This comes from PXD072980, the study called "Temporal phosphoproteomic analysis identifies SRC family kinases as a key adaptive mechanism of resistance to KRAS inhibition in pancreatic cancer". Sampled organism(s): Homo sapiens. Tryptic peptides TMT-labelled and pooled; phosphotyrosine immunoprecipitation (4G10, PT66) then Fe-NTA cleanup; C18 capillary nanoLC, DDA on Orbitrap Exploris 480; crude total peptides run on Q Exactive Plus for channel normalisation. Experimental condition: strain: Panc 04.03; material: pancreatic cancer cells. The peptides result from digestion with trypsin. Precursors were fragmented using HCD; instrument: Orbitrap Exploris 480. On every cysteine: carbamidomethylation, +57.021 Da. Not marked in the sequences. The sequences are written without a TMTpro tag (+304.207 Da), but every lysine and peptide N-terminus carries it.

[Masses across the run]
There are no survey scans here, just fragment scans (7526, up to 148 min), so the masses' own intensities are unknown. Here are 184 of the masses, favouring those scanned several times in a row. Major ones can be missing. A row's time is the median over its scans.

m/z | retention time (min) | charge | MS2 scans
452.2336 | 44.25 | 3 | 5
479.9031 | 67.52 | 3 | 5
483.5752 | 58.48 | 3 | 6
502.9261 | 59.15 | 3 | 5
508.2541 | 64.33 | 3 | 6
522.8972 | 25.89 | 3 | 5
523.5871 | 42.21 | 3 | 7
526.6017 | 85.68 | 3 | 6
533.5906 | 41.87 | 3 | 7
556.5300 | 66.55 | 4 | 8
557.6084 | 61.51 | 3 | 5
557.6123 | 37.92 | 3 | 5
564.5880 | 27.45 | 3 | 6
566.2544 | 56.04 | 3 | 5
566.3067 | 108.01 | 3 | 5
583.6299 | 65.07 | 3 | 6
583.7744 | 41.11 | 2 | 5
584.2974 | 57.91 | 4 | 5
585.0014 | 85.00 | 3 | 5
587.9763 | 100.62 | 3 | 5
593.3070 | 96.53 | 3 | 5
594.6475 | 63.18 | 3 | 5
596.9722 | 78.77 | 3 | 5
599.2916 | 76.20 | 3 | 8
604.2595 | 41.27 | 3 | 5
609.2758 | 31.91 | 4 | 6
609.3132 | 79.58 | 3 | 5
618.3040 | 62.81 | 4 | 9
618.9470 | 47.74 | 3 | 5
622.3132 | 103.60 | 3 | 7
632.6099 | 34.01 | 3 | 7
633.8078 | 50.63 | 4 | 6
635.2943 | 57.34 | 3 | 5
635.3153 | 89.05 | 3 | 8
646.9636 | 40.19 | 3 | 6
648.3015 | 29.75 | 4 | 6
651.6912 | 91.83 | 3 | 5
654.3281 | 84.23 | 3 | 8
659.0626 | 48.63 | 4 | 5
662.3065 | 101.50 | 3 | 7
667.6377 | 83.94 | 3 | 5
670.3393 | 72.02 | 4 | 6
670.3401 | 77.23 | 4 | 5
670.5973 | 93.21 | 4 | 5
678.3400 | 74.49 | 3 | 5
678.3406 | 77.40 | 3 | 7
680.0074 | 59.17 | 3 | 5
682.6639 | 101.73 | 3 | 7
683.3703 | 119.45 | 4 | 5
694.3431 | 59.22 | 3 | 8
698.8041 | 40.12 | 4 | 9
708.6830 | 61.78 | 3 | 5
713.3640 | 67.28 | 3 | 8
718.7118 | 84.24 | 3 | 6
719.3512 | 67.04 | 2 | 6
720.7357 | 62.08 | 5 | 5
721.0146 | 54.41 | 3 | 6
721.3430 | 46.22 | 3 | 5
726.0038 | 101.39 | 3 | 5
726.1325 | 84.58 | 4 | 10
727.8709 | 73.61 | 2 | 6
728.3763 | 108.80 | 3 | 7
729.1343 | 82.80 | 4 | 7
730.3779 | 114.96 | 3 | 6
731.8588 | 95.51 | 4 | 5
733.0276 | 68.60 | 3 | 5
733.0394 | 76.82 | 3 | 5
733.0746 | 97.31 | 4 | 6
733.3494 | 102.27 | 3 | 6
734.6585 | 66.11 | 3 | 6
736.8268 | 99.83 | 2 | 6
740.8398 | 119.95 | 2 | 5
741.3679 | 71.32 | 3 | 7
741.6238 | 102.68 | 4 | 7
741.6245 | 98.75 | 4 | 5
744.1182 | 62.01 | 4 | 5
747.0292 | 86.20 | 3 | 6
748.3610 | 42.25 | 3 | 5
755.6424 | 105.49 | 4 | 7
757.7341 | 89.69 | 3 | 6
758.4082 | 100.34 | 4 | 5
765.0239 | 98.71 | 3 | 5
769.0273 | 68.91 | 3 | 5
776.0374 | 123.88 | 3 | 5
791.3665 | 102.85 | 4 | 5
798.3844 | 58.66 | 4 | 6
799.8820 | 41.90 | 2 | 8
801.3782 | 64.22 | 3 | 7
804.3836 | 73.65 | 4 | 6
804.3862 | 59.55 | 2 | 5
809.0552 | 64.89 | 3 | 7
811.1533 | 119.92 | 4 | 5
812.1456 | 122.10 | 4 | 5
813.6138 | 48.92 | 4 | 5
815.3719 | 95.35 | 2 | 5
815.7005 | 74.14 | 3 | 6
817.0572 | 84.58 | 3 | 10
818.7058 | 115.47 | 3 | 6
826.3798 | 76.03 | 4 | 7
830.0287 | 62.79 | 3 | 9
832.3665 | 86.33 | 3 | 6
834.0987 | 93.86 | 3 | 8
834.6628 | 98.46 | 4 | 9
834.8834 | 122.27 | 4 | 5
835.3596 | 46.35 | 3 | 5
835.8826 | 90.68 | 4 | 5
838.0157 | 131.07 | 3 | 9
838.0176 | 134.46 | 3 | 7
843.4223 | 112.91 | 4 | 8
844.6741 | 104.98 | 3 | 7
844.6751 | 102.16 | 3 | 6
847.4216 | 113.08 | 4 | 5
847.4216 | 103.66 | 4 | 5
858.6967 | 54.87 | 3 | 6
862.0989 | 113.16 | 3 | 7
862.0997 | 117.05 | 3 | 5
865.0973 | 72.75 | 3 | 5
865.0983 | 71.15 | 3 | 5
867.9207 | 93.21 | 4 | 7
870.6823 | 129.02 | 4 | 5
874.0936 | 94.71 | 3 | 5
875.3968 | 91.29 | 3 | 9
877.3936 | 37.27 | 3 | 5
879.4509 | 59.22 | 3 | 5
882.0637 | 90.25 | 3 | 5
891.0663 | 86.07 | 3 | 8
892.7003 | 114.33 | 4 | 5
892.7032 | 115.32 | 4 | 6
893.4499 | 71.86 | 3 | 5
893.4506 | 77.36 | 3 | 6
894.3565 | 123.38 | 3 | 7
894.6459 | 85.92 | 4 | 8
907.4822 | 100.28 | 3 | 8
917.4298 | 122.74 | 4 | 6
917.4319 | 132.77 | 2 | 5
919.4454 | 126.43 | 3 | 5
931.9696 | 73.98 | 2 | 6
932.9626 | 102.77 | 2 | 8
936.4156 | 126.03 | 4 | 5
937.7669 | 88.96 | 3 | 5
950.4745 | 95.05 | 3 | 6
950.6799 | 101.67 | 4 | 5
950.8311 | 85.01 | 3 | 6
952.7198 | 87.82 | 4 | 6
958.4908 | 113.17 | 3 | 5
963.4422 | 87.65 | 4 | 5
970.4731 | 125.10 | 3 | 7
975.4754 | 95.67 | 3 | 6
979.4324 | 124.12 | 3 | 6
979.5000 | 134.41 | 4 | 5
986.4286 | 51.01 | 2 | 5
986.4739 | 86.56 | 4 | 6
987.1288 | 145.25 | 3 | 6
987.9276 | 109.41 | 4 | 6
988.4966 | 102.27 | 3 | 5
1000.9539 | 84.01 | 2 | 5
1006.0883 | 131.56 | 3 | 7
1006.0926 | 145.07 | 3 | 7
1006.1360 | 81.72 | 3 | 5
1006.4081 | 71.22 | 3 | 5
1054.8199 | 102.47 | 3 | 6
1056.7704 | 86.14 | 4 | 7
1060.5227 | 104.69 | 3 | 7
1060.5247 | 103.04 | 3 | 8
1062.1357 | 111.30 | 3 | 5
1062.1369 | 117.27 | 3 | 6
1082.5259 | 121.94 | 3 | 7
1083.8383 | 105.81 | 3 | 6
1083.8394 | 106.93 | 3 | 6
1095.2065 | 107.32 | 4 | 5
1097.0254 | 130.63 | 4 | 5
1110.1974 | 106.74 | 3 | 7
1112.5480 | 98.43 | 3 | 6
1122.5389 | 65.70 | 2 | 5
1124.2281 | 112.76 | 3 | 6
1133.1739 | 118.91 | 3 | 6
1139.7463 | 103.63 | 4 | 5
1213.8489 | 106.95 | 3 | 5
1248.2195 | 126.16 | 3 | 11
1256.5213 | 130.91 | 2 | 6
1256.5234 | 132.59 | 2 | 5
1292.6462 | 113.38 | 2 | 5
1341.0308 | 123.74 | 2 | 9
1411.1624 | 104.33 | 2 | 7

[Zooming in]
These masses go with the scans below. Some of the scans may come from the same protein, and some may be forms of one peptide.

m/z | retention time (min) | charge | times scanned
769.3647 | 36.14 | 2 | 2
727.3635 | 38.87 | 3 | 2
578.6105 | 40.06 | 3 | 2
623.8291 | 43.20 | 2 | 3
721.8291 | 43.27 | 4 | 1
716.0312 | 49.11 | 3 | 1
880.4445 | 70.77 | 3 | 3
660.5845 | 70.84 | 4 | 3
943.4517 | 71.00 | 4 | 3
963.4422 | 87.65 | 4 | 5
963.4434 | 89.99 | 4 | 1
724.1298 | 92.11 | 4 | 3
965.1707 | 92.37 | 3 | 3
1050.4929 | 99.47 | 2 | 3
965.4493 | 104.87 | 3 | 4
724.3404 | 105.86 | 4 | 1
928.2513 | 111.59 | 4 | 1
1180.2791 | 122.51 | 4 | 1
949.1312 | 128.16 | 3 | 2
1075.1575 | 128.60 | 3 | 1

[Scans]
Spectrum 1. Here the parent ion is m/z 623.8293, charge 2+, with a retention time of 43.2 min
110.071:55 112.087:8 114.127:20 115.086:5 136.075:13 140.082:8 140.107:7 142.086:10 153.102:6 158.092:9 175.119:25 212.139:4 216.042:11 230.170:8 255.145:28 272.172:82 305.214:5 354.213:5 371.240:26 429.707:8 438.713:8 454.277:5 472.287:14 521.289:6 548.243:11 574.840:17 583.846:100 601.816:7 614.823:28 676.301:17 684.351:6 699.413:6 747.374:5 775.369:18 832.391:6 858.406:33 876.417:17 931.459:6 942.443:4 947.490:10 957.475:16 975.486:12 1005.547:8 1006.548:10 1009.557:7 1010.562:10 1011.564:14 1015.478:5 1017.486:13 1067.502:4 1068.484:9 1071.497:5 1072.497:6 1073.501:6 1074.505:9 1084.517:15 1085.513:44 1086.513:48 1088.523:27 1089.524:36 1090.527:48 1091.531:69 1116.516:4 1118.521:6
Assignment: Y[+79.9663]QVTVPR - 99%
From: Protein AHNAK2 (AHNAK2, Q8IVF2)
Peak annotations:
- 175.12: y1+
- 272.17: y2+
- 371.24: y3+
- 472.29: y4+
- 699.41: y6+
- 548.24: b1+
- 676.30: b2+
- 775.37: b3+
- 876.42: b4+
- 975.49: b5+
- 158.09: y1-NH3+
- 255.15: y2-NH3+
- 354.21: y3-NH3+
- 454.28: y4-H2O+
- 858.41: b4-H2O+
- 957.48: b5-H2O+
- 747.37: a3+
- 947.49: a5+
- 574.84: p-H3PO4++
- 614.82: p-H2O++
- 112.09: imm. R-NH3
- 136.08: imm. Y
- 216.04: imm. Y(ph)
- 305.21: whole tag

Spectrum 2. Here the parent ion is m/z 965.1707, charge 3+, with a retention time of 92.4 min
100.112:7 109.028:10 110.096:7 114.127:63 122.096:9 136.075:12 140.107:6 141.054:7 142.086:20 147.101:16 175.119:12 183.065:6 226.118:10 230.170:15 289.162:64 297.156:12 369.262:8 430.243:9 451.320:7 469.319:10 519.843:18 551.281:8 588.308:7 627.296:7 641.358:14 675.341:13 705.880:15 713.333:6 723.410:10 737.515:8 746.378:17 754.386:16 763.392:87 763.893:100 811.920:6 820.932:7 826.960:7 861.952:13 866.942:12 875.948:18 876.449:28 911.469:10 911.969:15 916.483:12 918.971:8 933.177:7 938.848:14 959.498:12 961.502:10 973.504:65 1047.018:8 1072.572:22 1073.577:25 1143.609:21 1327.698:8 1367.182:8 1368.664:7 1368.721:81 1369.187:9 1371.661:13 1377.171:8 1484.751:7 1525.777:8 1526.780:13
Assignment: KTVTY[+79.9663]EDPQAVGGLASALDNR - 99%
From: TOM1-like protein 2 (TOM1L2, Q6ZVM7)
Peak annotations:
- 175.12: y1+
- 289.16: y2+
- 588.31: y5+
- 675.34: y6+
- 746.38: y7+
- 916.48: y9+
- 973.50: y10+
- 1072.57: y11+
- 1143.61: y12+
- 1368.72: y14+
- 737.52: b1+
- 369.26: b1++
- 469.32: b3++
- 519.84: b4++
- 641.36: b5++
- 705.88: b6++
- 1525.78: b7+
- 763.39: b7++
- 811.92: b8++
- 875.95: b9++
- 911.47: b10++
- 754.39: b7-H2O++
- 866.94: b9-H2O++
- 959.50: p-NH3+++
- 226.12: int(PQ)
- 297.16: int(PQA)
- 136.08: imm. Y
- 763.89: b7++ 13C
- 876.45: b9++ 13C
- 911.97: b10++ 13C
- 1073.58: y11+ 13C
- 1526.78: b7+ 13C

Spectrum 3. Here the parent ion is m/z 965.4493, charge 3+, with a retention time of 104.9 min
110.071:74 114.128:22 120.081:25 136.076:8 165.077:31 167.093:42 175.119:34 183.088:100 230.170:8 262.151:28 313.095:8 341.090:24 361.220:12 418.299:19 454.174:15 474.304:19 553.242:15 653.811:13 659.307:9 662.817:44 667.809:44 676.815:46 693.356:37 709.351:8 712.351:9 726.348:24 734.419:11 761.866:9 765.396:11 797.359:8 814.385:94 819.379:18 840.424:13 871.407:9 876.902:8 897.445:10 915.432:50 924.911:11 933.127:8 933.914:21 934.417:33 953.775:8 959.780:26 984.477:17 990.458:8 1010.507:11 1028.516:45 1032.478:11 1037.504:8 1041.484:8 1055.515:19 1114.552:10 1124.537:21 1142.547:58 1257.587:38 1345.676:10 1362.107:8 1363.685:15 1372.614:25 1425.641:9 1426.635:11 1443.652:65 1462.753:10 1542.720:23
Assignment: WCYTLNIQDGEATCYS[+79.9663]PK - 35% / WCYTLNIQDGEATCY[+79.9663]SPK - 20%
The site of the modification is ambiguous.
From: Sushi repeat-containing protein SRPX2 (SRPX2, O60687), if the peptide is right
Peak annotations, taking the likeliest candidate:
- 933.91: y13++
- 990.46: y14++
- 814.39: b3+
- 915.43: b4+
- 1028.52: b5+
- 924.91: y13-H2O++
- 1010.51: b5-H2O+
- 959.78: p-NH3+++
- 136.08: imm. Y
- 934.42: y13++ 13C

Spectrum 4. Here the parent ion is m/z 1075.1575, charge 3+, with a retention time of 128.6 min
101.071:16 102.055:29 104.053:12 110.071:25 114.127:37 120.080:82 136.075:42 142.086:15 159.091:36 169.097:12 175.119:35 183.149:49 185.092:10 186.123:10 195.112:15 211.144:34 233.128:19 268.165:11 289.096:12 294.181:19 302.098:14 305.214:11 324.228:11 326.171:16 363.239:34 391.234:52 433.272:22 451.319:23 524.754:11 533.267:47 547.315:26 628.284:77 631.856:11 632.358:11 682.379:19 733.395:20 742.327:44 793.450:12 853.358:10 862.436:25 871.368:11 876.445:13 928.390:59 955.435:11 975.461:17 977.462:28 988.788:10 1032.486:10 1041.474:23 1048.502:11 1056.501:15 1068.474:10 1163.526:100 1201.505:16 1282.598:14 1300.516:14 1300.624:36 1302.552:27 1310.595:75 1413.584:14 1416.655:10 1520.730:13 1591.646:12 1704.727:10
Assignment: QNWEDADFPILCQTCLGENPY[+79.9663]IR - 99%
From: Pre-mRNA-splicing factor RBM22 (RBM22, Q9NW64)
Peak annotations:
- 175.12: y1+
- 628.28: y4+
- 742.33: y5+
- 871.37: y6+
- 928.39: y7+
- 1041.47: y8+
- 1201.51: y9+
- 1302.55: y10+
- 433.27: b1+
- 547.32: b2+
- 733.40: b3+
- 862.44: b4+
- 977.46: b5+
- 1048.50: b6+
- 1163.53: b7+
- 1310.60: b8+
- 1520.73: b10+
- 853.36: y6-H2O+
- 1413.58: y11-NH3+
- 1282.60: a8+
- 183.15: int(PI-CO)
- 211.14: int(PI)
- 289.10: int(CQ)
- 302.10: int(DAD)
- 324.23: int(PIL)
- 101.07: imm. Q
- 102.06: imm. E
- 120.08: imm. F
- 136.08: imm. Y
- 159.09: imm. W
- 305.21: whole tag

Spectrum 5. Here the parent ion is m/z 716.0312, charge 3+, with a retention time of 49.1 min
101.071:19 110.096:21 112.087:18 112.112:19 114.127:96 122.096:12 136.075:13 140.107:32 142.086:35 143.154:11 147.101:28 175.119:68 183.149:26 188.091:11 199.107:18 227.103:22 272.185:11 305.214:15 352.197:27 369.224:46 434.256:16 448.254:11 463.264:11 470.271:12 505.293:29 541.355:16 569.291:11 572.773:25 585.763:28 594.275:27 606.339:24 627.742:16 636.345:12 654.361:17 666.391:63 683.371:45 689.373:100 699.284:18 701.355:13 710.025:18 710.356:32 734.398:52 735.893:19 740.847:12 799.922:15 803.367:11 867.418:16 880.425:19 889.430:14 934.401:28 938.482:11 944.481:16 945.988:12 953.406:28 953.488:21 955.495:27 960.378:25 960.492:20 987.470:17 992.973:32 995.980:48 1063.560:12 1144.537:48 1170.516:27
Assignment: Y[+79.9663]QYGGLNSGRPVTPPR - 55% / YQY[+79.9663]GGLNSGRPVTPPR - 40%
The site of the modification is ambiguous.
From: Serine/threonine-protein phosphatase PP1-beta catalytic subunit (PPP1CB, P62140)
Peak annotations, taking the likeliest candidate:
- 175.12: y1+
- 369.22: y3+
- 470.27: y4+
- 666.39: y6+
- 654.36: y13++
- 735.89: y14++
- 799.92: y15++
- 953.41: b5+
- 740.85: b10++
- 889.43: b13++
- 352.20: y3-NH3+
- 1063.56: y10-NH3+
- 880.43: b13-H2O++
- 683.37: p-H3PO4+++
- 710.03: p-H2O+++
- 710.36: p-NH3+++
- 101.07: imm. Q
- 112.09: imm. R-NH3
- 136.08: imm. Y
- 305.21: whole tag

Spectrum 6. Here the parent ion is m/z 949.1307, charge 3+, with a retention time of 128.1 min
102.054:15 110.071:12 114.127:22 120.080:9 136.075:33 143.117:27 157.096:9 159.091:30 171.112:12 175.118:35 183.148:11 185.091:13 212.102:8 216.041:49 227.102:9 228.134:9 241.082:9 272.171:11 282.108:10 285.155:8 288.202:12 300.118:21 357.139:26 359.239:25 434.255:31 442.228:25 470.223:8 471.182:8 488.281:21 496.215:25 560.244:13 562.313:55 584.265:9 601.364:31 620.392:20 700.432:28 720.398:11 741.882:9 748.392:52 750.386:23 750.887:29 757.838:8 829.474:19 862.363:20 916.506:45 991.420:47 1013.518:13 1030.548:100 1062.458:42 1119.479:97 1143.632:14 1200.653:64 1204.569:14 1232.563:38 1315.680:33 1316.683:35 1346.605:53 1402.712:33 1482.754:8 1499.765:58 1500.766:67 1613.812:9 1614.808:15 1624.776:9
Assignment: EQWY[+79.9663]AGINPSDGINSEVLEAIR - 99%
From: Mitotic interactor and substrate of PLK1 (MISP, Q8IVT2)
Peak annotations:
- 175.12: y1+
- 288.20: y2+
- 359.24: y3+
- 488.28: y4+
- 601.36: y5+
- 700.43: y6+
- 829.47: y7+
- 916.51: y8+
- 1030.55: y9+
- 1143.63: y10+
- 1200.65: y11+
- 1315.68: y12+
- 1402.71: y13+
- 1499.77: y14+
- 750.39: y14++
- 1613.81: y15+
- 434.26: b1+
- 562.31: b2+
- 748.39: b3+
- 991.42: b4+
- 1062.46: b5+
- 1119.48: b6+
- 1232.56: b7+
- 1346.61: b8+
- 1013.52: y9-NH3+
- 720.40: a3+
- 1204.57: a7+
- 143.12: int(GI-CO)
- 157.10: int(PS-CO)
- 171.11: int(GI)
- 185.09: int(PS)
- 212.10: int(NP)
- 228.13: int(IN)
- 282.11: int(PSD-H2O)
- 285.16: int(GIN)
- 300.12: int(PSD)
- 357.14: int(PSDG)
- 470.22: int(PSDGI)
- 584.27: int(PSDGIN)
- 102.05: imm. E
- 136.08: imm. Y
- 159.09: imm. W
- 216.04: imm. Y(ph)
- 750.89: y14++ 13C
- 1316.68: y12+ 13C
- 1500.77: y14+ 13C
- 1614.81: y15+ 13C

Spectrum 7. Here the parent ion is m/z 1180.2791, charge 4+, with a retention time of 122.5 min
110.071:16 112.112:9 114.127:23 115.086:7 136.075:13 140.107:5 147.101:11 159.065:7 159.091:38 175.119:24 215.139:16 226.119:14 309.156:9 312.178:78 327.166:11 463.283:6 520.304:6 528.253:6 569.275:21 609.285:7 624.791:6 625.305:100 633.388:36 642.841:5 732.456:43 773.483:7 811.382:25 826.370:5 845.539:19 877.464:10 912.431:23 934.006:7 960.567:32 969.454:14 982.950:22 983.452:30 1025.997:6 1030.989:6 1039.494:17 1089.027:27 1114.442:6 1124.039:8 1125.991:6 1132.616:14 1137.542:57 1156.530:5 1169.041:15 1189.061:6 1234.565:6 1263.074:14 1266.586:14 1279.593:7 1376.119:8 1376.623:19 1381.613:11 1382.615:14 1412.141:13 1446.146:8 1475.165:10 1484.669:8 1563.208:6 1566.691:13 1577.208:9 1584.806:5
Assignment: GTGLVLDGDTSYTY[+79.9663]HLVCMGPEASGWGQDEPQTWPTDHR - 75% / GTGLVLDGDTSY[+79.9663]TYHLVCMGPEASGWGQDEPQTWPTDHR - 20%
The site of the modification is ambiguous.
From: Mitotic interactor and substrate of PLK1 (MISP, Q8IVT2)
Peak annotations, taking the likeliest candidate:
- 175.12: y1+
- 312.18: y2+
- 528.25: y4+
- 625.31: y5+
- 811.38: y6+
- 912.43: y7+
- 1137.54: y9+
- 569.28: y9++
- 1266.59: y10+
- 1381.61: y11+
- 1566.69: y13+
- 1125.99: y20++
- 1446.15: y25++
- 463.28: b2+
- 520.30: b3+
- 633.39: b4+
- 732.46: b5+
- 845.54: b6+
- 960.57: b7+
- 1132.62: b9+
- 1584.81: b13+
- 982.95: b15++
- 1039.49: b16++
- 1089.03: b17++
- 1169.04: b18++
- 1234.57: b19++
- 1263.07: b20++
- 1376.12: b22++
- 624.79: y10-H2O++
- 226.12: int(PQ)
- 309.16: int(PQT-H2O)
- 327.17: int(PQT)
- 110.07: imm. H
- 136.08: imm. Y
- 159.09: imm. W
- 983.45: b15++ 13C
- 1376.62: b22++ 13C
- 1382.62: y11+ 13C

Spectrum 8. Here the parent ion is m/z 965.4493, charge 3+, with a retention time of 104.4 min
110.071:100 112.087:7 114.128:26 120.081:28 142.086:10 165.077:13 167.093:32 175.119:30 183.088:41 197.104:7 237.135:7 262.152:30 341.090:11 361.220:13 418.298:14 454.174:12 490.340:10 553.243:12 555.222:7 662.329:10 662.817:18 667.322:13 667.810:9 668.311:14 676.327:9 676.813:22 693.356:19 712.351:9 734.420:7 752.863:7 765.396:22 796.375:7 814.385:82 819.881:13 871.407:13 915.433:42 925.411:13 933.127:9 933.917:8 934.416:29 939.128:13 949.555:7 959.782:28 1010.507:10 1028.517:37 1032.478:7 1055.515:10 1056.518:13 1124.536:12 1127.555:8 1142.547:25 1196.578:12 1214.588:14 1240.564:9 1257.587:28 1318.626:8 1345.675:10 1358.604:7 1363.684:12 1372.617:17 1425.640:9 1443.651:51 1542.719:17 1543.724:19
Assignment: WCYTLNIQDGEATCY[+79.9663]SPK - 30% / WCYTLNIQDGEATCYS[+79.9663]PK - 25%
The site of the modification is ambiguous.
From: Sushi repeat-containing protein SRPX2 (SRPX2, O60687), if the peptide is right
Peak annotations, taking the likeliest candidate:
- 933.92: y13++
- 814.39: b3+
- 915.43: b4+
- 1028.52: b5+
- 796.38: b3-H2O+
- 1010.51: b5-H2O+
- 959.78: p-NH3+++

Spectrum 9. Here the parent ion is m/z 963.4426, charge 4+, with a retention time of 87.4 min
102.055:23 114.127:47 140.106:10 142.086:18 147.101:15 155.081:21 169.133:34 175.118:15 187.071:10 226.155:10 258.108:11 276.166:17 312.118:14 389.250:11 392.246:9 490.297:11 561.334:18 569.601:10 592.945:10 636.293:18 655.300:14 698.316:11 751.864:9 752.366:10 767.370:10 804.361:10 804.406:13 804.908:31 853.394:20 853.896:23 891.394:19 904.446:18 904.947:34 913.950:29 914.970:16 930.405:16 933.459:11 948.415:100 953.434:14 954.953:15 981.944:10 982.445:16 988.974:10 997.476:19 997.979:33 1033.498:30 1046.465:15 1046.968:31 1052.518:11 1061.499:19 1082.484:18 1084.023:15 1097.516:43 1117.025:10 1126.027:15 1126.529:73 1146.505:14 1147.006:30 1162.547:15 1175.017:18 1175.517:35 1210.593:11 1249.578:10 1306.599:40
Assignment: SHS[+79.9663]LSRPGPTEGDAEGEAEGPVGSTLGSY[+79.9663]ATLTR - 70% / SHSLS[+79.9663]RPGPTEGDAEGEAEGPVGSTLGSY[+79.9663]ATLTR - 20%
The site of the modification is ambiguous.
From: Caskin-2 (CASKIN2, Q8WXE0)
Peak annotations, taking the likeliest candidate:
- 175.12: y1+
- 276.17: y2+
- 389.25: y3+
- 490.30: y4+
- 561.33: y5+
- 804.36: y6+
- 891.39: y7+
- 948.42: y8+
- 1061.50: y9+
- 1162.55: y10+
- 1249.58: y11+
- 1306.60: y12+
- 751.86: y14++
- 392.25: b1+
- 1052.52: b6+
- 767.37: b11++
- 853.39: b13++
- 592.95: b14+++
- 953.43: b15++
- 981.94: b16++
- 1046.47: b17++
- 1146.51: b19++
- 1175.02: b20++
- 930.41: y8-H2O+
- 804.41: b13-H3PO4++
- 904.45: b15-H3PO4++
- 997.48: b17-H3PO4++
- 1097.52: b19-H3PO4++
- 1126.03: b20-H3PO4++
- 155.08: int(PG)
- 187.07: int(EG)
- 258.11: int(AEG)
- 102.06: imm. E
- 752.37: y14++ 13C
- 853.90: b13++ 13C
- 904.95: b15-H3PO4++ 13C
- 982.45: b16++ 13C
- 997.98: b17-H3PO4++ 13C
- 1046.97: b17++ 13C
- 1147.01: b19++ 13C
- 1175.52: b20++ 13C

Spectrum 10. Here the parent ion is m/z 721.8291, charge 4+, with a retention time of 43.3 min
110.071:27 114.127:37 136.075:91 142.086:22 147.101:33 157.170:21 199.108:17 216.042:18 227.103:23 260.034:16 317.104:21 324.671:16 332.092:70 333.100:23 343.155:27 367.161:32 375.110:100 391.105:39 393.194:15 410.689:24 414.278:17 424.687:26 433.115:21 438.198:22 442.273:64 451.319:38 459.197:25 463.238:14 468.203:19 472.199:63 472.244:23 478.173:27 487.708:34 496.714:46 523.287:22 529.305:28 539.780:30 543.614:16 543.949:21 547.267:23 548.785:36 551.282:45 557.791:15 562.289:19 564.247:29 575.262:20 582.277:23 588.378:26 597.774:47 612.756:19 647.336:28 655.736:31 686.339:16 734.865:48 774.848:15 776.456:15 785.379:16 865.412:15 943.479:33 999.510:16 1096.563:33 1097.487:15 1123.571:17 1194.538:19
Assignment: HY[+79.9663]YSGYSSSPEYSSESTHK - 65% / HYY[+79.9663]SGYSSSPEYSSESTHK - 35%
The site of the modification is ambiguous.
From: Protein phosphatase 1 regulatory subunit 29 (ELFN2, Q5R3F8)
Peak annotations, taking the likeliest candidate:
- 451.32: y1+
- 588.38: y2+
- 776.46: y4+
- 686.34: y9++
- 734.87: y10++
- 865.41: y13++
- 442.27: b1+
- 343.16: b2++
- 424.69: b3++
- 468.20: b4++
- 496.71: b5++
- 459.20: b4-H2O++
- 487.71: b5-H2O++
- 612.76: b7-H2O++
- 414.28: a1+
- 110.07: imm. H
- 136.08: imm. Y
- 216.04: imm. Y(ph)

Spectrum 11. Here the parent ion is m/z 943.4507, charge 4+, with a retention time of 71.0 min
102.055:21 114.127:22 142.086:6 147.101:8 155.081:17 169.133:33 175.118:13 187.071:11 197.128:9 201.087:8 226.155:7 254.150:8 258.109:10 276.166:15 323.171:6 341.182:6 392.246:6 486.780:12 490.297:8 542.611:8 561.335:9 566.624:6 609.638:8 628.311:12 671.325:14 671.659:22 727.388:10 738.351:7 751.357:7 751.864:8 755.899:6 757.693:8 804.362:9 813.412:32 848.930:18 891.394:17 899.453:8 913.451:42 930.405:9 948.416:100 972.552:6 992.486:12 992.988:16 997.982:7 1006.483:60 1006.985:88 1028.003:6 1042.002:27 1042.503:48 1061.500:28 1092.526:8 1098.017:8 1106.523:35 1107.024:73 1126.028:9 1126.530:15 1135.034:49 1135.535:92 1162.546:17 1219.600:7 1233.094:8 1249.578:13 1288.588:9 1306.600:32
Assignment: SHSLSRPGPTEGDAEGEAEGPVGSTLGSY[+79.9663]ATLTR - 99%
From: Caskin-2 (CASKIN2, Q8WXE0)
Peak annotations:
- 175.12: y1+
- 276.17: y2+
- 490.30: y4+
- 561.34: y5+
- 804.36: y6+
- 891.39: y7+
- 948.42: y8+
- 1061.50: y9+
- 1162.55: y10+
- 1249.58: y11+
- 1306.60: y12+
- 751.86: y14++
- 392.25: b1+
- 972.55: b6+
- 486.78: b6++
- 727.39: b11++
- 755.90: b12++
- 813.41: b13++
- 542.61: b13+++
- 848.93: b14++
- 913.45: b15++
- 628.31: b16+++
- 1006.48: b17++
- 671.33: b17+++
- 1042.00: b18++
- 1106.52: b19++
- 1135.03: b20++
- 1233.09: b22++
- 930.41: y8-H2O+
- 1288.59: y12-H2O+
- 1098.02: b19-NH3++
- 1126.03: b20-H2O++
- 1126.53: b20-NH3++
- 155.08: int(PG)
- 169.13: int(PV-CO)
- 187.07: int(EG)
- 197.13: int(PV)
- 201.09: int(AE)
- 254.15: int(GPV)
- 258.11: int(AEG)
- 341.18: int(PVGS)
- 102.06: imm. E
- 671.66: b17+++ 13C
- 1006.99: b17++ 13C
- 1042.50: b18++ 13C
- 1107.02: b19++ 13C
- 1135.54: b20++ 13C

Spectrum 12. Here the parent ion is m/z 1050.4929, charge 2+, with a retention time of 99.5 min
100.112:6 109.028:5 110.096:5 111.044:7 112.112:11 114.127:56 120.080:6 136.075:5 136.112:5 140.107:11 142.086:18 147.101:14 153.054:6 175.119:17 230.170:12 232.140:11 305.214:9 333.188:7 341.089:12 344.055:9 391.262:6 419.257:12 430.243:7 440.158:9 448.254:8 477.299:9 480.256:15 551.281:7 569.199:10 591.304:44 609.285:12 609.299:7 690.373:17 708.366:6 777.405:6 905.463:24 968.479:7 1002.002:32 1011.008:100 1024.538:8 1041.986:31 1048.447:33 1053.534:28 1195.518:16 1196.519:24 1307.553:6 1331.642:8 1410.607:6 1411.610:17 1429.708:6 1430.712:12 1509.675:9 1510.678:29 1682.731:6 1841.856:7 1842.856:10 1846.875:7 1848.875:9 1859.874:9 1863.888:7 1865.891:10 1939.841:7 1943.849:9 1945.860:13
Assignment: NGDVSQFPY[+79.9663]VEFTGR - 99%
From: Transmembrane protein 106B (TMEM106B, Q9NUM4)
Peak annotations:
- 175.12: y1+
- 232.14: y2+
- 333.19: y3+
- 480.26: y4+
- 609.30: y5+
- 708.37: y6+
- 1048.45: y8+
- 1195.52: y9+
- 1410.61: y11+
- 1509.68: y12+
- 419.26: b1+
- 591.30: b3+
- 690.37: b4+
- 777.41: b5+
- 905.46: b6+
- 391.26: a1+
- 1041.99: p-NH3++
- 440.16: int(PY[+79.9663]V)
- 569.20: int(PY[+79.9663]VE)
- 120.08: imm. F
- 136.08: imm. Y
- 305.21: whole tag
- 1196.52: y9+ 13C

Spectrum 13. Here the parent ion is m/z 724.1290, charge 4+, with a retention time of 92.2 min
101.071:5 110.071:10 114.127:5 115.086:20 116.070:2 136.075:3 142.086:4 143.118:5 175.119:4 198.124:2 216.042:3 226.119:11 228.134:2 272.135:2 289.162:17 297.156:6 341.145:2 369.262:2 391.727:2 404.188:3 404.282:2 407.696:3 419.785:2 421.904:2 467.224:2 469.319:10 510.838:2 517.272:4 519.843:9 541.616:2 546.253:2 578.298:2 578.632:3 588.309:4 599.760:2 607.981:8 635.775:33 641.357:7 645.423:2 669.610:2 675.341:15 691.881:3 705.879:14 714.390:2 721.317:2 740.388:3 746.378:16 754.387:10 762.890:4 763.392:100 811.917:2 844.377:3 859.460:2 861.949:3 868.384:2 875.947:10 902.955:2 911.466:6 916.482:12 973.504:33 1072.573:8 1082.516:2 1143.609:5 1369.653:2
The same neutral mass as scan 2, at another charge and at about the same time. The peaks in common include scan 2's y2+, y5+, y6+, y7+, y9+, y10+, y11+ and y12+.
Assignment: KTVTY[+79.9663]EDPQAVGGLASALDNR - 99%
From: TOM1-like protein 2 (TOM1L2, Q6ZVM7)
Peak annotations:
- 175.12: y1+
- 289.16: y2+
- 404.19: y3+
- 517.27: y4+
- 588.31: y5+
- 675.34: y6+
- 746.38: y7+
- 859.46: y8+
- 916.48: y9+
- 973.50: y10+
- 1072.57: y11+
- 1143.61: y12+
- 369.26: b1++
- 419.79: b2++
- 469.32: b3++
- 519.84: b4++
- 641.36: b5++
- 705.88: b6++
- 763.39: b7++
- 811.92: b8++
- 875.95: b9++
- 911.47: b10++
- 272.14: y2-NH3+
- 510.84: b4-H2O++
- 754.39: b7-H2O++
- 902.96: b10-NH3++
- 198.12: int(PQ-CO)
- 226.12: int(PQ)
- 228.13: int(AVG)
- 297.16: int(PQA)
- 341.15: int(DPQ)
- 101.07: imm. Q
- 136.08: imm. Y
- 216.04: imm. Y(ph)

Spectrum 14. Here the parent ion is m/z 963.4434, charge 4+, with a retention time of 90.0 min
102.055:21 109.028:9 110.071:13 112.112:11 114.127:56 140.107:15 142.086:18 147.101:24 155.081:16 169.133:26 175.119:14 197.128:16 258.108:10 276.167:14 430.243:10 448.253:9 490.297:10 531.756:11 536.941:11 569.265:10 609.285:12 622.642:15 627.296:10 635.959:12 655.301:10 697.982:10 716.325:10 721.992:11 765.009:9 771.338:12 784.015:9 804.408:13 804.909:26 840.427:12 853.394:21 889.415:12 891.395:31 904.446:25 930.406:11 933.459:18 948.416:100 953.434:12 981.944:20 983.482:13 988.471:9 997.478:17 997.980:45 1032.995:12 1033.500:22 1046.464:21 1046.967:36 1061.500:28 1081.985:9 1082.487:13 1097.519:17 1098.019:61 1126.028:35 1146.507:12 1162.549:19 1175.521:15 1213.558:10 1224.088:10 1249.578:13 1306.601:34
Assignment: S[+79.9663]HSLSRPGPTEGDAEGEAEGPVGSTLGSY[+79.9663]ATLTR - 45% / SHS[+79.9663]LSRPGPTEGDAEGEAEGPVGSTLGSY[+79.9663]ATLTR - 20% / SHSLS[+79.9663]RPGPTEGDAEGEAEGPVGSTLGSY[+79.9663]ATLTR - 10% / SHSLSRPGPT[+79.9663]EGDAEGEAEGPVGSTLGSY[+79.9663]ATLTR - 10%
The site of the modification is ambiguous.
From: Caskin-2 (CASKIN2, Q8WXE0)
Peak annotations, taking the likeliest candidate:
- 175.12: y1+
- 276.17: y2+
- 490.30: y4+
- 891.40: y7+
- 948.42: y8+
- 1061.50: y9+
- 1162.55: y10+
- 1249.58: y11+
- 1306.60: y12+
- 853.39: b13++
- 569.27: b13+++
- 953.43: b15++
- 635.96: b15+++
- 981.94: b16++
- 1046.46: b17++
- 697.98: b17+++
- 1081.99: b18++
- 1146.51: b19++
- 930.41: y8-H2O+
- 804.41: b13-H3PO4++
- 904.45: b15-H3PO4++
- 997.48: b17-H3PO4++
- 1033.00: b18-H3PO4++
- 1097.52: b19-H3PO4++
- 1126.03: b20-H3PO4++
- 1224.09: b22-H3PO4++
- 155.08: int(PG)
- 169.13: int(PV-CO)
- 197.13: int(PV)
- 258.11: int(AEG)
- 102.06: imm. E
- 110.07: imm. H
- 1033.50: b18-H3PO4++ 13C
- 1046.97: b17++ 13C
- 1082.49: b18++ 13C

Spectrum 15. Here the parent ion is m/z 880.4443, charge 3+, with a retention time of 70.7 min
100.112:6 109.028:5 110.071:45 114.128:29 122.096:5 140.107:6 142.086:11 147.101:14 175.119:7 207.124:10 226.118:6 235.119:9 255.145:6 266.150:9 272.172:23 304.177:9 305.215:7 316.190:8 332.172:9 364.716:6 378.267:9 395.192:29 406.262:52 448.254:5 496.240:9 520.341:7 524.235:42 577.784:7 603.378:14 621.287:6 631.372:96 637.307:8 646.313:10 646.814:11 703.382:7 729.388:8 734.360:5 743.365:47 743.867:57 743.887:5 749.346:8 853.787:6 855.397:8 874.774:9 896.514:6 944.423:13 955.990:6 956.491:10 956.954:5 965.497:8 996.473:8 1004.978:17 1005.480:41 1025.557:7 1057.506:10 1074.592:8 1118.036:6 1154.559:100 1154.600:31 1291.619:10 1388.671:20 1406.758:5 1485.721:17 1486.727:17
Assignment: TPQPPAEEPPHPLTY[+79.9663]SQLPR - 99%
From: Caskin-2 (CASKIN2, Q8WXE0)
Peak annotations:
- 175.12: y1+
- 272.17: y2+
- 944.42: y7+
- 1057.51: y8+
- 1154.56: y9+
- 577.78: y9++
- 1291.62: y10+
- 646.31: y10++
- 1388.67: y11+
- 1485.72: y12+
- 743.37: y12++
- 1004.98: y17++
- 406.26: b1+
- 631.37: b3+
- 896.51: b6+
- 1025.56: b7+
- 1154.60: b8+
- 255.15: y2-NH3+
- 637.31: y10-H2O++
- 734.36: y12-H2O++
- 996.47: y17-NH3++
- 378.27: a1+
- 603.38: a3+
- 874.77: p-NH3+++
- 207.12: int(PH-CO)
- 226.12: int(PQ)
- 235.12: int(PH)
- 266.15: int(PPA)
- 332.17: int(PPH)
- 395.19: int(PPAE)
- 524.24: int(PPAEE)
- 621.29: int(PPAEEP)
- 110.07: imm. H
- 305.22: whole tag
- 646.81: y10++ 13C
- 743.87: y12++ 13C
- 1486.73: y12+ 13C

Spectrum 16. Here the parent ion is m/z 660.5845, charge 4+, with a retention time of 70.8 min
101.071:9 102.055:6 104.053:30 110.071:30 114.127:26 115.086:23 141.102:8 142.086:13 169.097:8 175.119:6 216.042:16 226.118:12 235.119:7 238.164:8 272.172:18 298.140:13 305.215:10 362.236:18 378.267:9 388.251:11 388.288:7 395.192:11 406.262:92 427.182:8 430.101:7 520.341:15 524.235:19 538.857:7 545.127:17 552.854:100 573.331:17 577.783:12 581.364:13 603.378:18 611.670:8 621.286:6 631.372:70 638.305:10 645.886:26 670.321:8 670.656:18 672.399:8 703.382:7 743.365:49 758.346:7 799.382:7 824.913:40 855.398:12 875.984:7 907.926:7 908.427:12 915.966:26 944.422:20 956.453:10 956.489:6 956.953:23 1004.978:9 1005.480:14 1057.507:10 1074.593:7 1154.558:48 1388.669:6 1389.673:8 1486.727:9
Same neutral mass as scan 15, in a different charge state and at about the same time. Recurring here: scan 15's y2+, y7+, y8+, y9+, y9++, y11+, y12++ and y17++.
Assignment: TPQPPAEEPPHPLTY[+79.9663]SQLPR - 99%
From: Caskin-2 (CASKIN2, Q8WXE0)
Peak annotations:
- 175.12: y1+
- 272.17: y2+
- 944.42: y7+
- 1057.51: y8+
- 1154.56: y9+
- 577.78: y9++
- 1388.67: y11+
- 743.37: y12++
- 907.93: y15++
- 956.45: y16++
- 1004.98: y17++
- 670.32: y17+++
- 406.26: b1+
- 631.37: b3+
- 378.27: a1+
- 603.38: a3+
- 298.14: int(PAE)
- 395.19: int(PPAE)
- 427.18: int(PAEE)
- 524.24: int(PPAEE)
- 621.29: int(PPAEEP)
- 101.07: imm. Q
- 102.06: imm. E
- 110.07: imm. H
- 216.04: imm. Y(ph)
- 305.22: whole tag
- 670.66: y17+++ 13C
- 908.43: y15++ 13C
- 1005.48: y17++ 13C
- 1389.67: y11+ 13C

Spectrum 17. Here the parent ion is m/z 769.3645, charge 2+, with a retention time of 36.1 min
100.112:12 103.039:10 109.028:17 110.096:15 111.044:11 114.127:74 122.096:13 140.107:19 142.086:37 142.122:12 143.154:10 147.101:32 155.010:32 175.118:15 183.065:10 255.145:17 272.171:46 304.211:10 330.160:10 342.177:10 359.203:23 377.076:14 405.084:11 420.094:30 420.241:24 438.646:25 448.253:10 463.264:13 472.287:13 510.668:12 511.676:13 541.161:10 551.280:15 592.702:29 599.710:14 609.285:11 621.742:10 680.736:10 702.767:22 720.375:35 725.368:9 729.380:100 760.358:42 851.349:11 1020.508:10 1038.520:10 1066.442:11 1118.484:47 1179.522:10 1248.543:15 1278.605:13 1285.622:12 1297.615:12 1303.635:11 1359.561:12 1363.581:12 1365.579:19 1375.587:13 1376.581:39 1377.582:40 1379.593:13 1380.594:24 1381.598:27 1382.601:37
Assignment: DSTY[+79.9663]SQLSPR - 98%
From: Protein phosphatase 1 regulatory subunit 29 (ELFN2, Q5R3F8)
Peak annotations:
- 175.12: y1+
- 272.17: y2+
- 359.20: y3+
- 472.29: y4+
- 1118.48: y9+
- 420.24: b1+
- 851.35: b4+
- 1066.44: b6+
- 1179.52: b7+
- 255.15: y2-NH3+
- 342.18: y3-NH3+
- 1248.54: b8-H2O+
- 720.38: p-H3PO4++
- 760.36: p-H2O++

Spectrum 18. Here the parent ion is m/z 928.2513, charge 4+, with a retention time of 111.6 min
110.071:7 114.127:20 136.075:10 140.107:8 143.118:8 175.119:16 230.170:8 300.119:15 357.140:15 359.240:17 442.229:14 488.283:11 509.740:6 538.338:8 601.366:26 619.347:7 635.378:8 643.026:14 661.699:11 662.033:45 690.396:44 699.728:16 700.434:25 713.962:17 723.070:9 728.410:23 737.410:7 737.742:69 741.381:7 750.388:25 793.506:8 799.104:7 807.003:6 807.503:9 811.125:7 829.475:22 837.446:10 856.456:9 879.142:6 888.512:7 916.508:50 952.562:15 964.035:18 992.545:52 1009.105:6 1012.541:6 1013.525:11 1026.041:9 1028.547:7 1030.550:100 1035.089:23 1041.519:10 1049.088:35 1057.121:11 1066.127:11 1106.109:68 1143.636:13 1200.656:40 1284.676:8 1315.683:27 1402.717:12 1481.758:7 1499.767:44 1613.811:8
Relative to scan 6, the neutral mass is about 864.61 Da heavier. The peaks in common include scan 6's y9+, y10+, y11+, y12+, y13+, y14+, y14++ and y15+.
Assignment: KKEQWY[+79.9663]AGINPSDGINSEVLEAIR - 99%
From: Mitotic interactor and substrate of PLK1 (MISP, Q8IVT2)
Peak annotations:
- 175.12: y1+
- 359.24: y3+
- 488.28: y4+
- 601.37: y5+
- 700.43: y6+
- 829.48: y7+
- 916.51: y8+
- 1030.55: y9+
- 1143.64: y10+
- 1200.66: y11+
- 1315.68: y12+
- 1402.72: y13+
- 1499.77: y14+
- 750.39: y14++
- 1613.81: y15+
- 713.96: b4++
- 807.00: b5++
- 538.34: b5+++
- 619.35: b6+++
- 964.04: b7++
- 643.03: b7+++
- 992.55: b8++
- 662.03: b8+++
- 1049.09: b9++
- 699.73: b9+++
- 1106.11: b10++
- 737.74: b10+++
- 799.10: b12+++
- 837.45: b13+++
- 856.46: b14+++
- 1012.54: y9-H2O+
- 1013.53: y9-NH3+
- 1481.76: y14-H2O+
- 741.38: y14-H2O++
- 300.12: int(PSD)
- 357.14: int(PSDG)
- 136.08: imm. Y
- 807.50: b5++ 13C

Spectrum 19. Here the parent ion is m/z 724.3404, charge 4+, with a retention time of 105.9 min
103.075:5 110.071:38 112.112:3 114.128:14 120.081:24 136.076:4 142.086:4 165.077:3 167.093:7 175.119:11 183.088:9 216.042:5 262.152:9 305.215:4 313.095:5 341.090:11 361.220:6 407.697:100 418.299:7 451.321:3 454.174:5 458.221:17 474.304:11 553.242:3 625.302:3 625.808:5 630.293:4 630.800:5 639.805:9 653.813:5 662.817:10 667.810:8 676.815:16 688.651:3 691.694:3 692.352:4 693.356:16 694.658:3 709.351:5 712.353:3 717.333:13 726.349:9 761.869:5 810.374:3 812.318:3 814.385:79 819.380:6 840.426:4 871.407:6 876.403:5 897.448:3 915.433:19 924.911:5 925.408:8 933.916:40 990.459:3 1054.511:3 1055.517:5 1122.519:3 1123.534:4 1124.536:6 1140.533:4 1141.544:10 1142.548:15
Assignment: WCYTLNIQDGEATCY[+79.9663]SPK - 80% / WCYTLNIQDGEATCYS[+79.9663]PK - 5%
The site of the modification is ambiguous.
From: Sushi repeat-containing protein SRPX2 (SRPX2, O60687)
Peak annotations, taking the likeliest candidate:
- 451.32: y1+
- 933.92: y13++
- 990.46: y14++
- 1122.52: y16++
- 814.39: b3+
- 915.43: b4+
- 1142.55: b6+
- 924.91: y13-H2O++
- 925.41: y13-NH3++
- 1124.54: b6-H2O+
- 136.08: imm. Y
- 216.04: imm. Y(ph)
- 305.22: whole tag

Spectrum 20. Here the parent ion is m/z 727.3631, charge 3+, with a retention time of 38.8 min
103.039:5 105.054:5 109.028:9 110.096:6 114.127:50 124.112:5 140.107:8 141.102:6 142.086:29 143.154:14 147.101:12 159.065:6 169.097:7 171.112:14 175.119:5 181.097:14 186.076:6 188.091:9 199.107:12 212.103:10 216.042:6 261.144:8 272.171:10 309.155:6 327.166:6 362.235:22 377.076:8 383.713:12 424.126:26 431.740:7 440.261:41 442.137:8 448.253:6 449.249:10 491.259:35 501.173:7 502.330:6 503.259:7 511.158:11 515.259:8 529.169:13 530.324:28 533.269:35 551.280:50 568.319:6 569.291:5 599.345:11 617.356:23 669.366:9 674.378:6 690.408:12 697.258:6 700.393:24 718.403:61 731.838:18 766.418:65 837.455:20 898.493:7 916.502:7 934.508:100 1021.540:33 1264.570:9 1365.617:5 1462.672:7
Assignment: GPASTPTY[+79.9663]SPAPTQPAPR - 99%
From: Coiled-coil and C2 domain-containing protein 1A (CC2D1A, Q6P1N0)
Peak annotations:
- 175.12: y1+
- 272.17: y2+
- 440.26: y4+
- 568.32: y5+
- 669.37: y6+
- 766.42: y7+
- 383.71: y7++
- 837.46: y8+
- 934.51: y9+
- 1021.54: y10+
- 1264.57: y11+
- 1365.62: y12+
- 1462.67: y13+
- 731.84: y13++
- 362.24: b1+
- 530.32: b3+
- 617.36: b4+
- 718.40: b5+
- 916.50: b7+
- 599.35: b4-H2O+
- 700.39: b5-H2O+
- 898.49: b7-H2O+
- 502.33: a3+
- 690.41: a5+
- 141.10: int(PA-CO)
- 169.10: int(PA)
- 171.11: int(TP-CO)
- 181.10: int(TP-H2O)
- 199.11: int(TP)
- 309.16: int(PTQ-H2O)
- 327.17: int(PTQ)
- 424.13: int(PTY[+79.9663]-H2O)
- 442.14: int(PTY[+79.9663])
- 529.17: int(PTY[+79.9663]S)
- 697.26: int(PTY[+79.9663]SPA)
- 216.04: imm. Y(ph)

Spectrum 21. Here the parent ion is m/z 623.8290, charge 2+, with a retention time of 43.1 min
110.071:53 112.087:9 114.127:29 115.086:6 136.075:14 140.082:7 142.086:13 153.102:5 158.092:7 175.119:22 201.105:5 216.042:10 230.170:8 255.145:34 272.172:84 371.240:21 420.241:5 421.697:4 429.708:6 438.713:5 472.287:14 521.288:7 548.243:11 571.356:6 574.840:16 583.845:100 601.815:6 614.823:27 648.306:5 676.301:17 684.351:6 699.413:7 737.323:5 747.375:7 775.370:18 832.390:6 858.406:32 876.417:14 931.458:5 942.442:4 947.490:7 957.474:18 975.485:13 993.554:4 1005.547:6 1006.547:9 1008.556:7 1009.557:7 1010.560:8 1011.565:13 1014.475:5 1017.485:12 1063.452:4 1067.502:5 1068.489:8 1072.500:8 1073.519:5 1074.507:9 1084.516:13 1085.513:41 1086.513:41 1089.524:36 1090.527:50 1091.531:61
Same precursor as scan 1 and at about the same time. Recurring here: scan 1's b3+, b4+, b5+, y1+, y2+, y3+, y4+ and y6+.
Assignment: Y[+79.9663]QVTVPR - 99%
From: Protein AHNAK2 (AHNAK2, Q8IVF2)
Peak annotations:
- 175.12: y1+
- 272.17: y2+
- 371.24: y3+
- 472.29: y4+
- 571.36: y5+
- 699.41: y6+
- 548.24: b1+
- 676.30: b2+
- 775.37: b3+
- 876.42: b4+
- 975.49: b5+
- 158.09: y1-NH3+
- 255.15: y2-NH3+
- 858.41: b4-H2O+
- 957.47: b5-H2O+
- 648.31: a2+
- 747.38: a3+
- 947.49: a5+
- 574.84: p-H3PO4++
- 614.82: p-H2O++
- 112.09: imm. R-NH3
- 136.08: imm. Y
- 216.04: imm. Y(ph)

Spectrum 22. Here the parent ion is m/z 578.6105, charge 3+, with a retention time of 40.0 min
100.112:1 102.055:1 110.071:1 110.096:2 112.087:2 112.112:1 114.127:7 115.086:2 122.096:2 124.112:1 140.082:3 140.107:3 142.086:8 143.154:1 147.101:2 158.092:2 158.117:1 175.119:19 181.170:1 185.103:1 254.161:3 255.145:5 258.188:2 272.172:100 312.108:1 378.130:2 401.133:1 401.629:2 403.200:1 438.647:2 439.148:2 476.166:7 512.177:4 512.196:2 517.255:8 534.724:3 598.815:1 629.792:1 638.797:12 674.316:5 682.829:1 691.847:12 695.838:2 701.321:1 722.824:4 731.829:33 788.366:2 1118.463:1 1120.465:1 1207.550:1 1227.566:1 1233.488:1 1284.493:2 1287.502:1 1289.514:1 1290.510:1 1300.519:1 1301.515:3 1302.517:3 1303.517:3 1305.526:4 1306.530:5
Assignment: TY[+79.9663]RLDAGDADPR - 99%
From: Mitotic interactor and substrate of PLK1 (MISP, Q8IVT2)
Peak annotations:
- 175.12: y1+
- 272.17: y2+
- 701.32: y7+
- 403.20: b3++
- 517.26: b5++
- 638.80: b8++
- 674.32: b9++
- 731.83: b10++
- 158.09: y1-NH3+
- 254.16: y2-H2O+
- 255.15: y2-NH3+
- 788.37: b3-NH3+
- 629.79: b8-H2O++
- 722.82: b10-H2O++
- 112.09: imm. R-NH3

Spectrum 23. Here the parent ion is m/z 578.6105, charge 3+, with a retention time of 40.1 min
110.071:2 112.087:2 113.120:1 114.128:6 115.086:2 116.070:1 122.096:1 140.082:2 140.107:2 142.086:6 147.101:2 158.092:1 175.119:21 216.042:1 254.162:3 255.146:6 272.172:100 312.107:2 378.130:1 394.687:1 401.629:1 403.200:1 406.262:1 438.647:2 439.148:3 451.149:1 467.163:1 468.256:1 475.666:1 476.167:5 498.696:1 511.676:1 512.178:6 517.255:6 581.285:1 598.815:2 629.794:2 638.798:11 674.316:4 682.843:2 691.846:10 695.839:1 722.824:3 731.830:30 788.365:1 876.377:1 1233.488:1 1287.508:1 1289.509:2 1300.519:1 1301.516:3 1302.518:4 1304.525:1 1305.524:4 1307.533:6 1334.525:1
Same precursor as scan 22 and at about the same time. Shared peaks include scan 22's b3++, b5++, b8++, b9++, b10++, y1+ and y2+.
Assignment: TY[+79.9663]RLDAGDADPR - 99%
From: Mitotic interactor and substrate of PLK1 (MISP, Q8IVT2)
Peak annotations:
- 175.12: y1+
- 272.17: y2+
- 406.26: b1+
- 403.20: b3++
- 517.26: b5++
- 581.29: b7++
- 638.80: b8++
- 674.32: b9++
- 731.83: b10++
- 158.09: y1-NH3+
- 254.16: y2-H2O+
- 255.15: y2-NH3+
- 788.37: b3-NH3+
- 394.69: b3-NH3++
- 629.79: b8-H2O++
- 722.82: b10-H2O++
- 112.09: imm. R-NH3
- 216.04: imm. Y(ph)

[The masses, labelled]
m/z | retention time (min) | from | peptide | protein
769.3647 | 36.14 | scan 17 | DSTY[+79.9663]SQLSPR | ELFN2
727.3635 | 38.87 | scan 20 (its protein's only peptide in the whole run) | GPASTPTY[+79.9663]SPAPTQPAPR | CC2D1A (rests on one peptide)
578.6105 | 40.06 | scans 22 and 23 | TY[+79.9663]RLDAGDADPR | MISP
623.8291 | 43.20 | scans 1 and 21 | Y[+79.9663]QVTVPR | AHNAK2
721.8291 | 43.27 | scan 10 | HY[+79.9663]YSGYSSSPEYSSESTHK (site uncertain) | ELFN2
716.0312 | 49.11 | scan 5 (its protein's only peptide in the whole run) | Y[+79.9663]QYGGLNSGRPVTPPR (site uncertain) | PPP1CB (rests on one peptide)
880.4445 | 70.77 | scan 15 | TPQPPAEEPPHPLTY[+79.9663]SQLPR | CASKIN2
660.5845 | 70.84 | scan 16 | TPQPPAEEPPHPLTY[+79.9663]SQLPR | CASKIN2
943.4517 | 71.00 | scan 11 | SHSLSRPGPTEGDAEGEAEGPVGSTLGSY[+79.9663]ATLTR | CASKIN2
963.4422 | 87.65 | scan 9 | SHS[+79.9663]LSRPGPTEGDAEGEAEGPVGSTLGSY[+79.9663]ATLTR (site uncertain) | CASKIN2
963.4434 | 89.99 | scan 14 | S[+79.9663]HSLSRPGPTEGDAEGEAEGPVGSTLGSY[+79.9663]ATLTR (site uncertain) | CASKIN2
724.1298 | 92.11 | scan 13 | KTVTY[+79.9663]EDPQAVGGLASALDNR | TOM1L2
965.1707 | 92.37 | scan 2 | KTVTY[+79.9663]EDPQAVGGLASALDNR | TOM1L2
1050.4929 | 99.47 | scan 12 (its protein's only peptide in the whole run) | NGDVSQFPY[+79.9663]VEFTGR | TMEM106B (rests on one peptide)
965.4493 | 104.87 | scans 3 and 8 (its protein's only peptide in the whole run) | WCYTLNIQDGEATCYS[+79.9663]PK (only a guess) | SRPX2, if the peptide is right (rests on one peptide)
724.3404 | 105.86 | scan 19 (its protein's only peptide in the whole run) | WCYTLNIQDGEATCY[+79.9663]SPK (site uncertain) | SRPX2 (rests on one peptide)
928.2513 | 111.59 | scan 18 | KKEQWY[+79.9663]AGINPSDGINSEVLEAIR | MISP
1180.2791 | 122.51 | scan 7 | GTGLVLDGDTSYTY[+79.9663]HLVCMGPEASGWGQDEPQTWPTDHR (site uncertain) | MISP
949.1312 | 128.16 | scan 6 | EQWY[+79.9663]AGINPSDGINSEVLEAIR | MISP
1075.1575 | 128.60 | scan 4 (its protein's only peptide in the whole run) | QNWEDADFPILCQTCLGENPY[+79.9663]IR | RBM22 (rests on one peptide)

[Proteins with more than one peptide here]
- Scans 6, 7, 18, 22 and 23: 4 peptides of Mitotic interactor and substrate of PLK1 (MISP, Q8IVT2). These scans cover residues 18-56, 123-134 and 633-656 of its 679 residues.
- Scans 9, 11, 14, 15 and 16: 2 peptides of Caskin-2 (CASKIN2, Q8WXE0). These scans cover residues 370-389 and 798-831 of its 1202 residues.
- Scans 10 and 17: 2 peptides of Protein phosphatase 1 regulatory subunit 29 (ELFN2, Q5R3F8). These scans cover residues 740-768 of its 820 residues.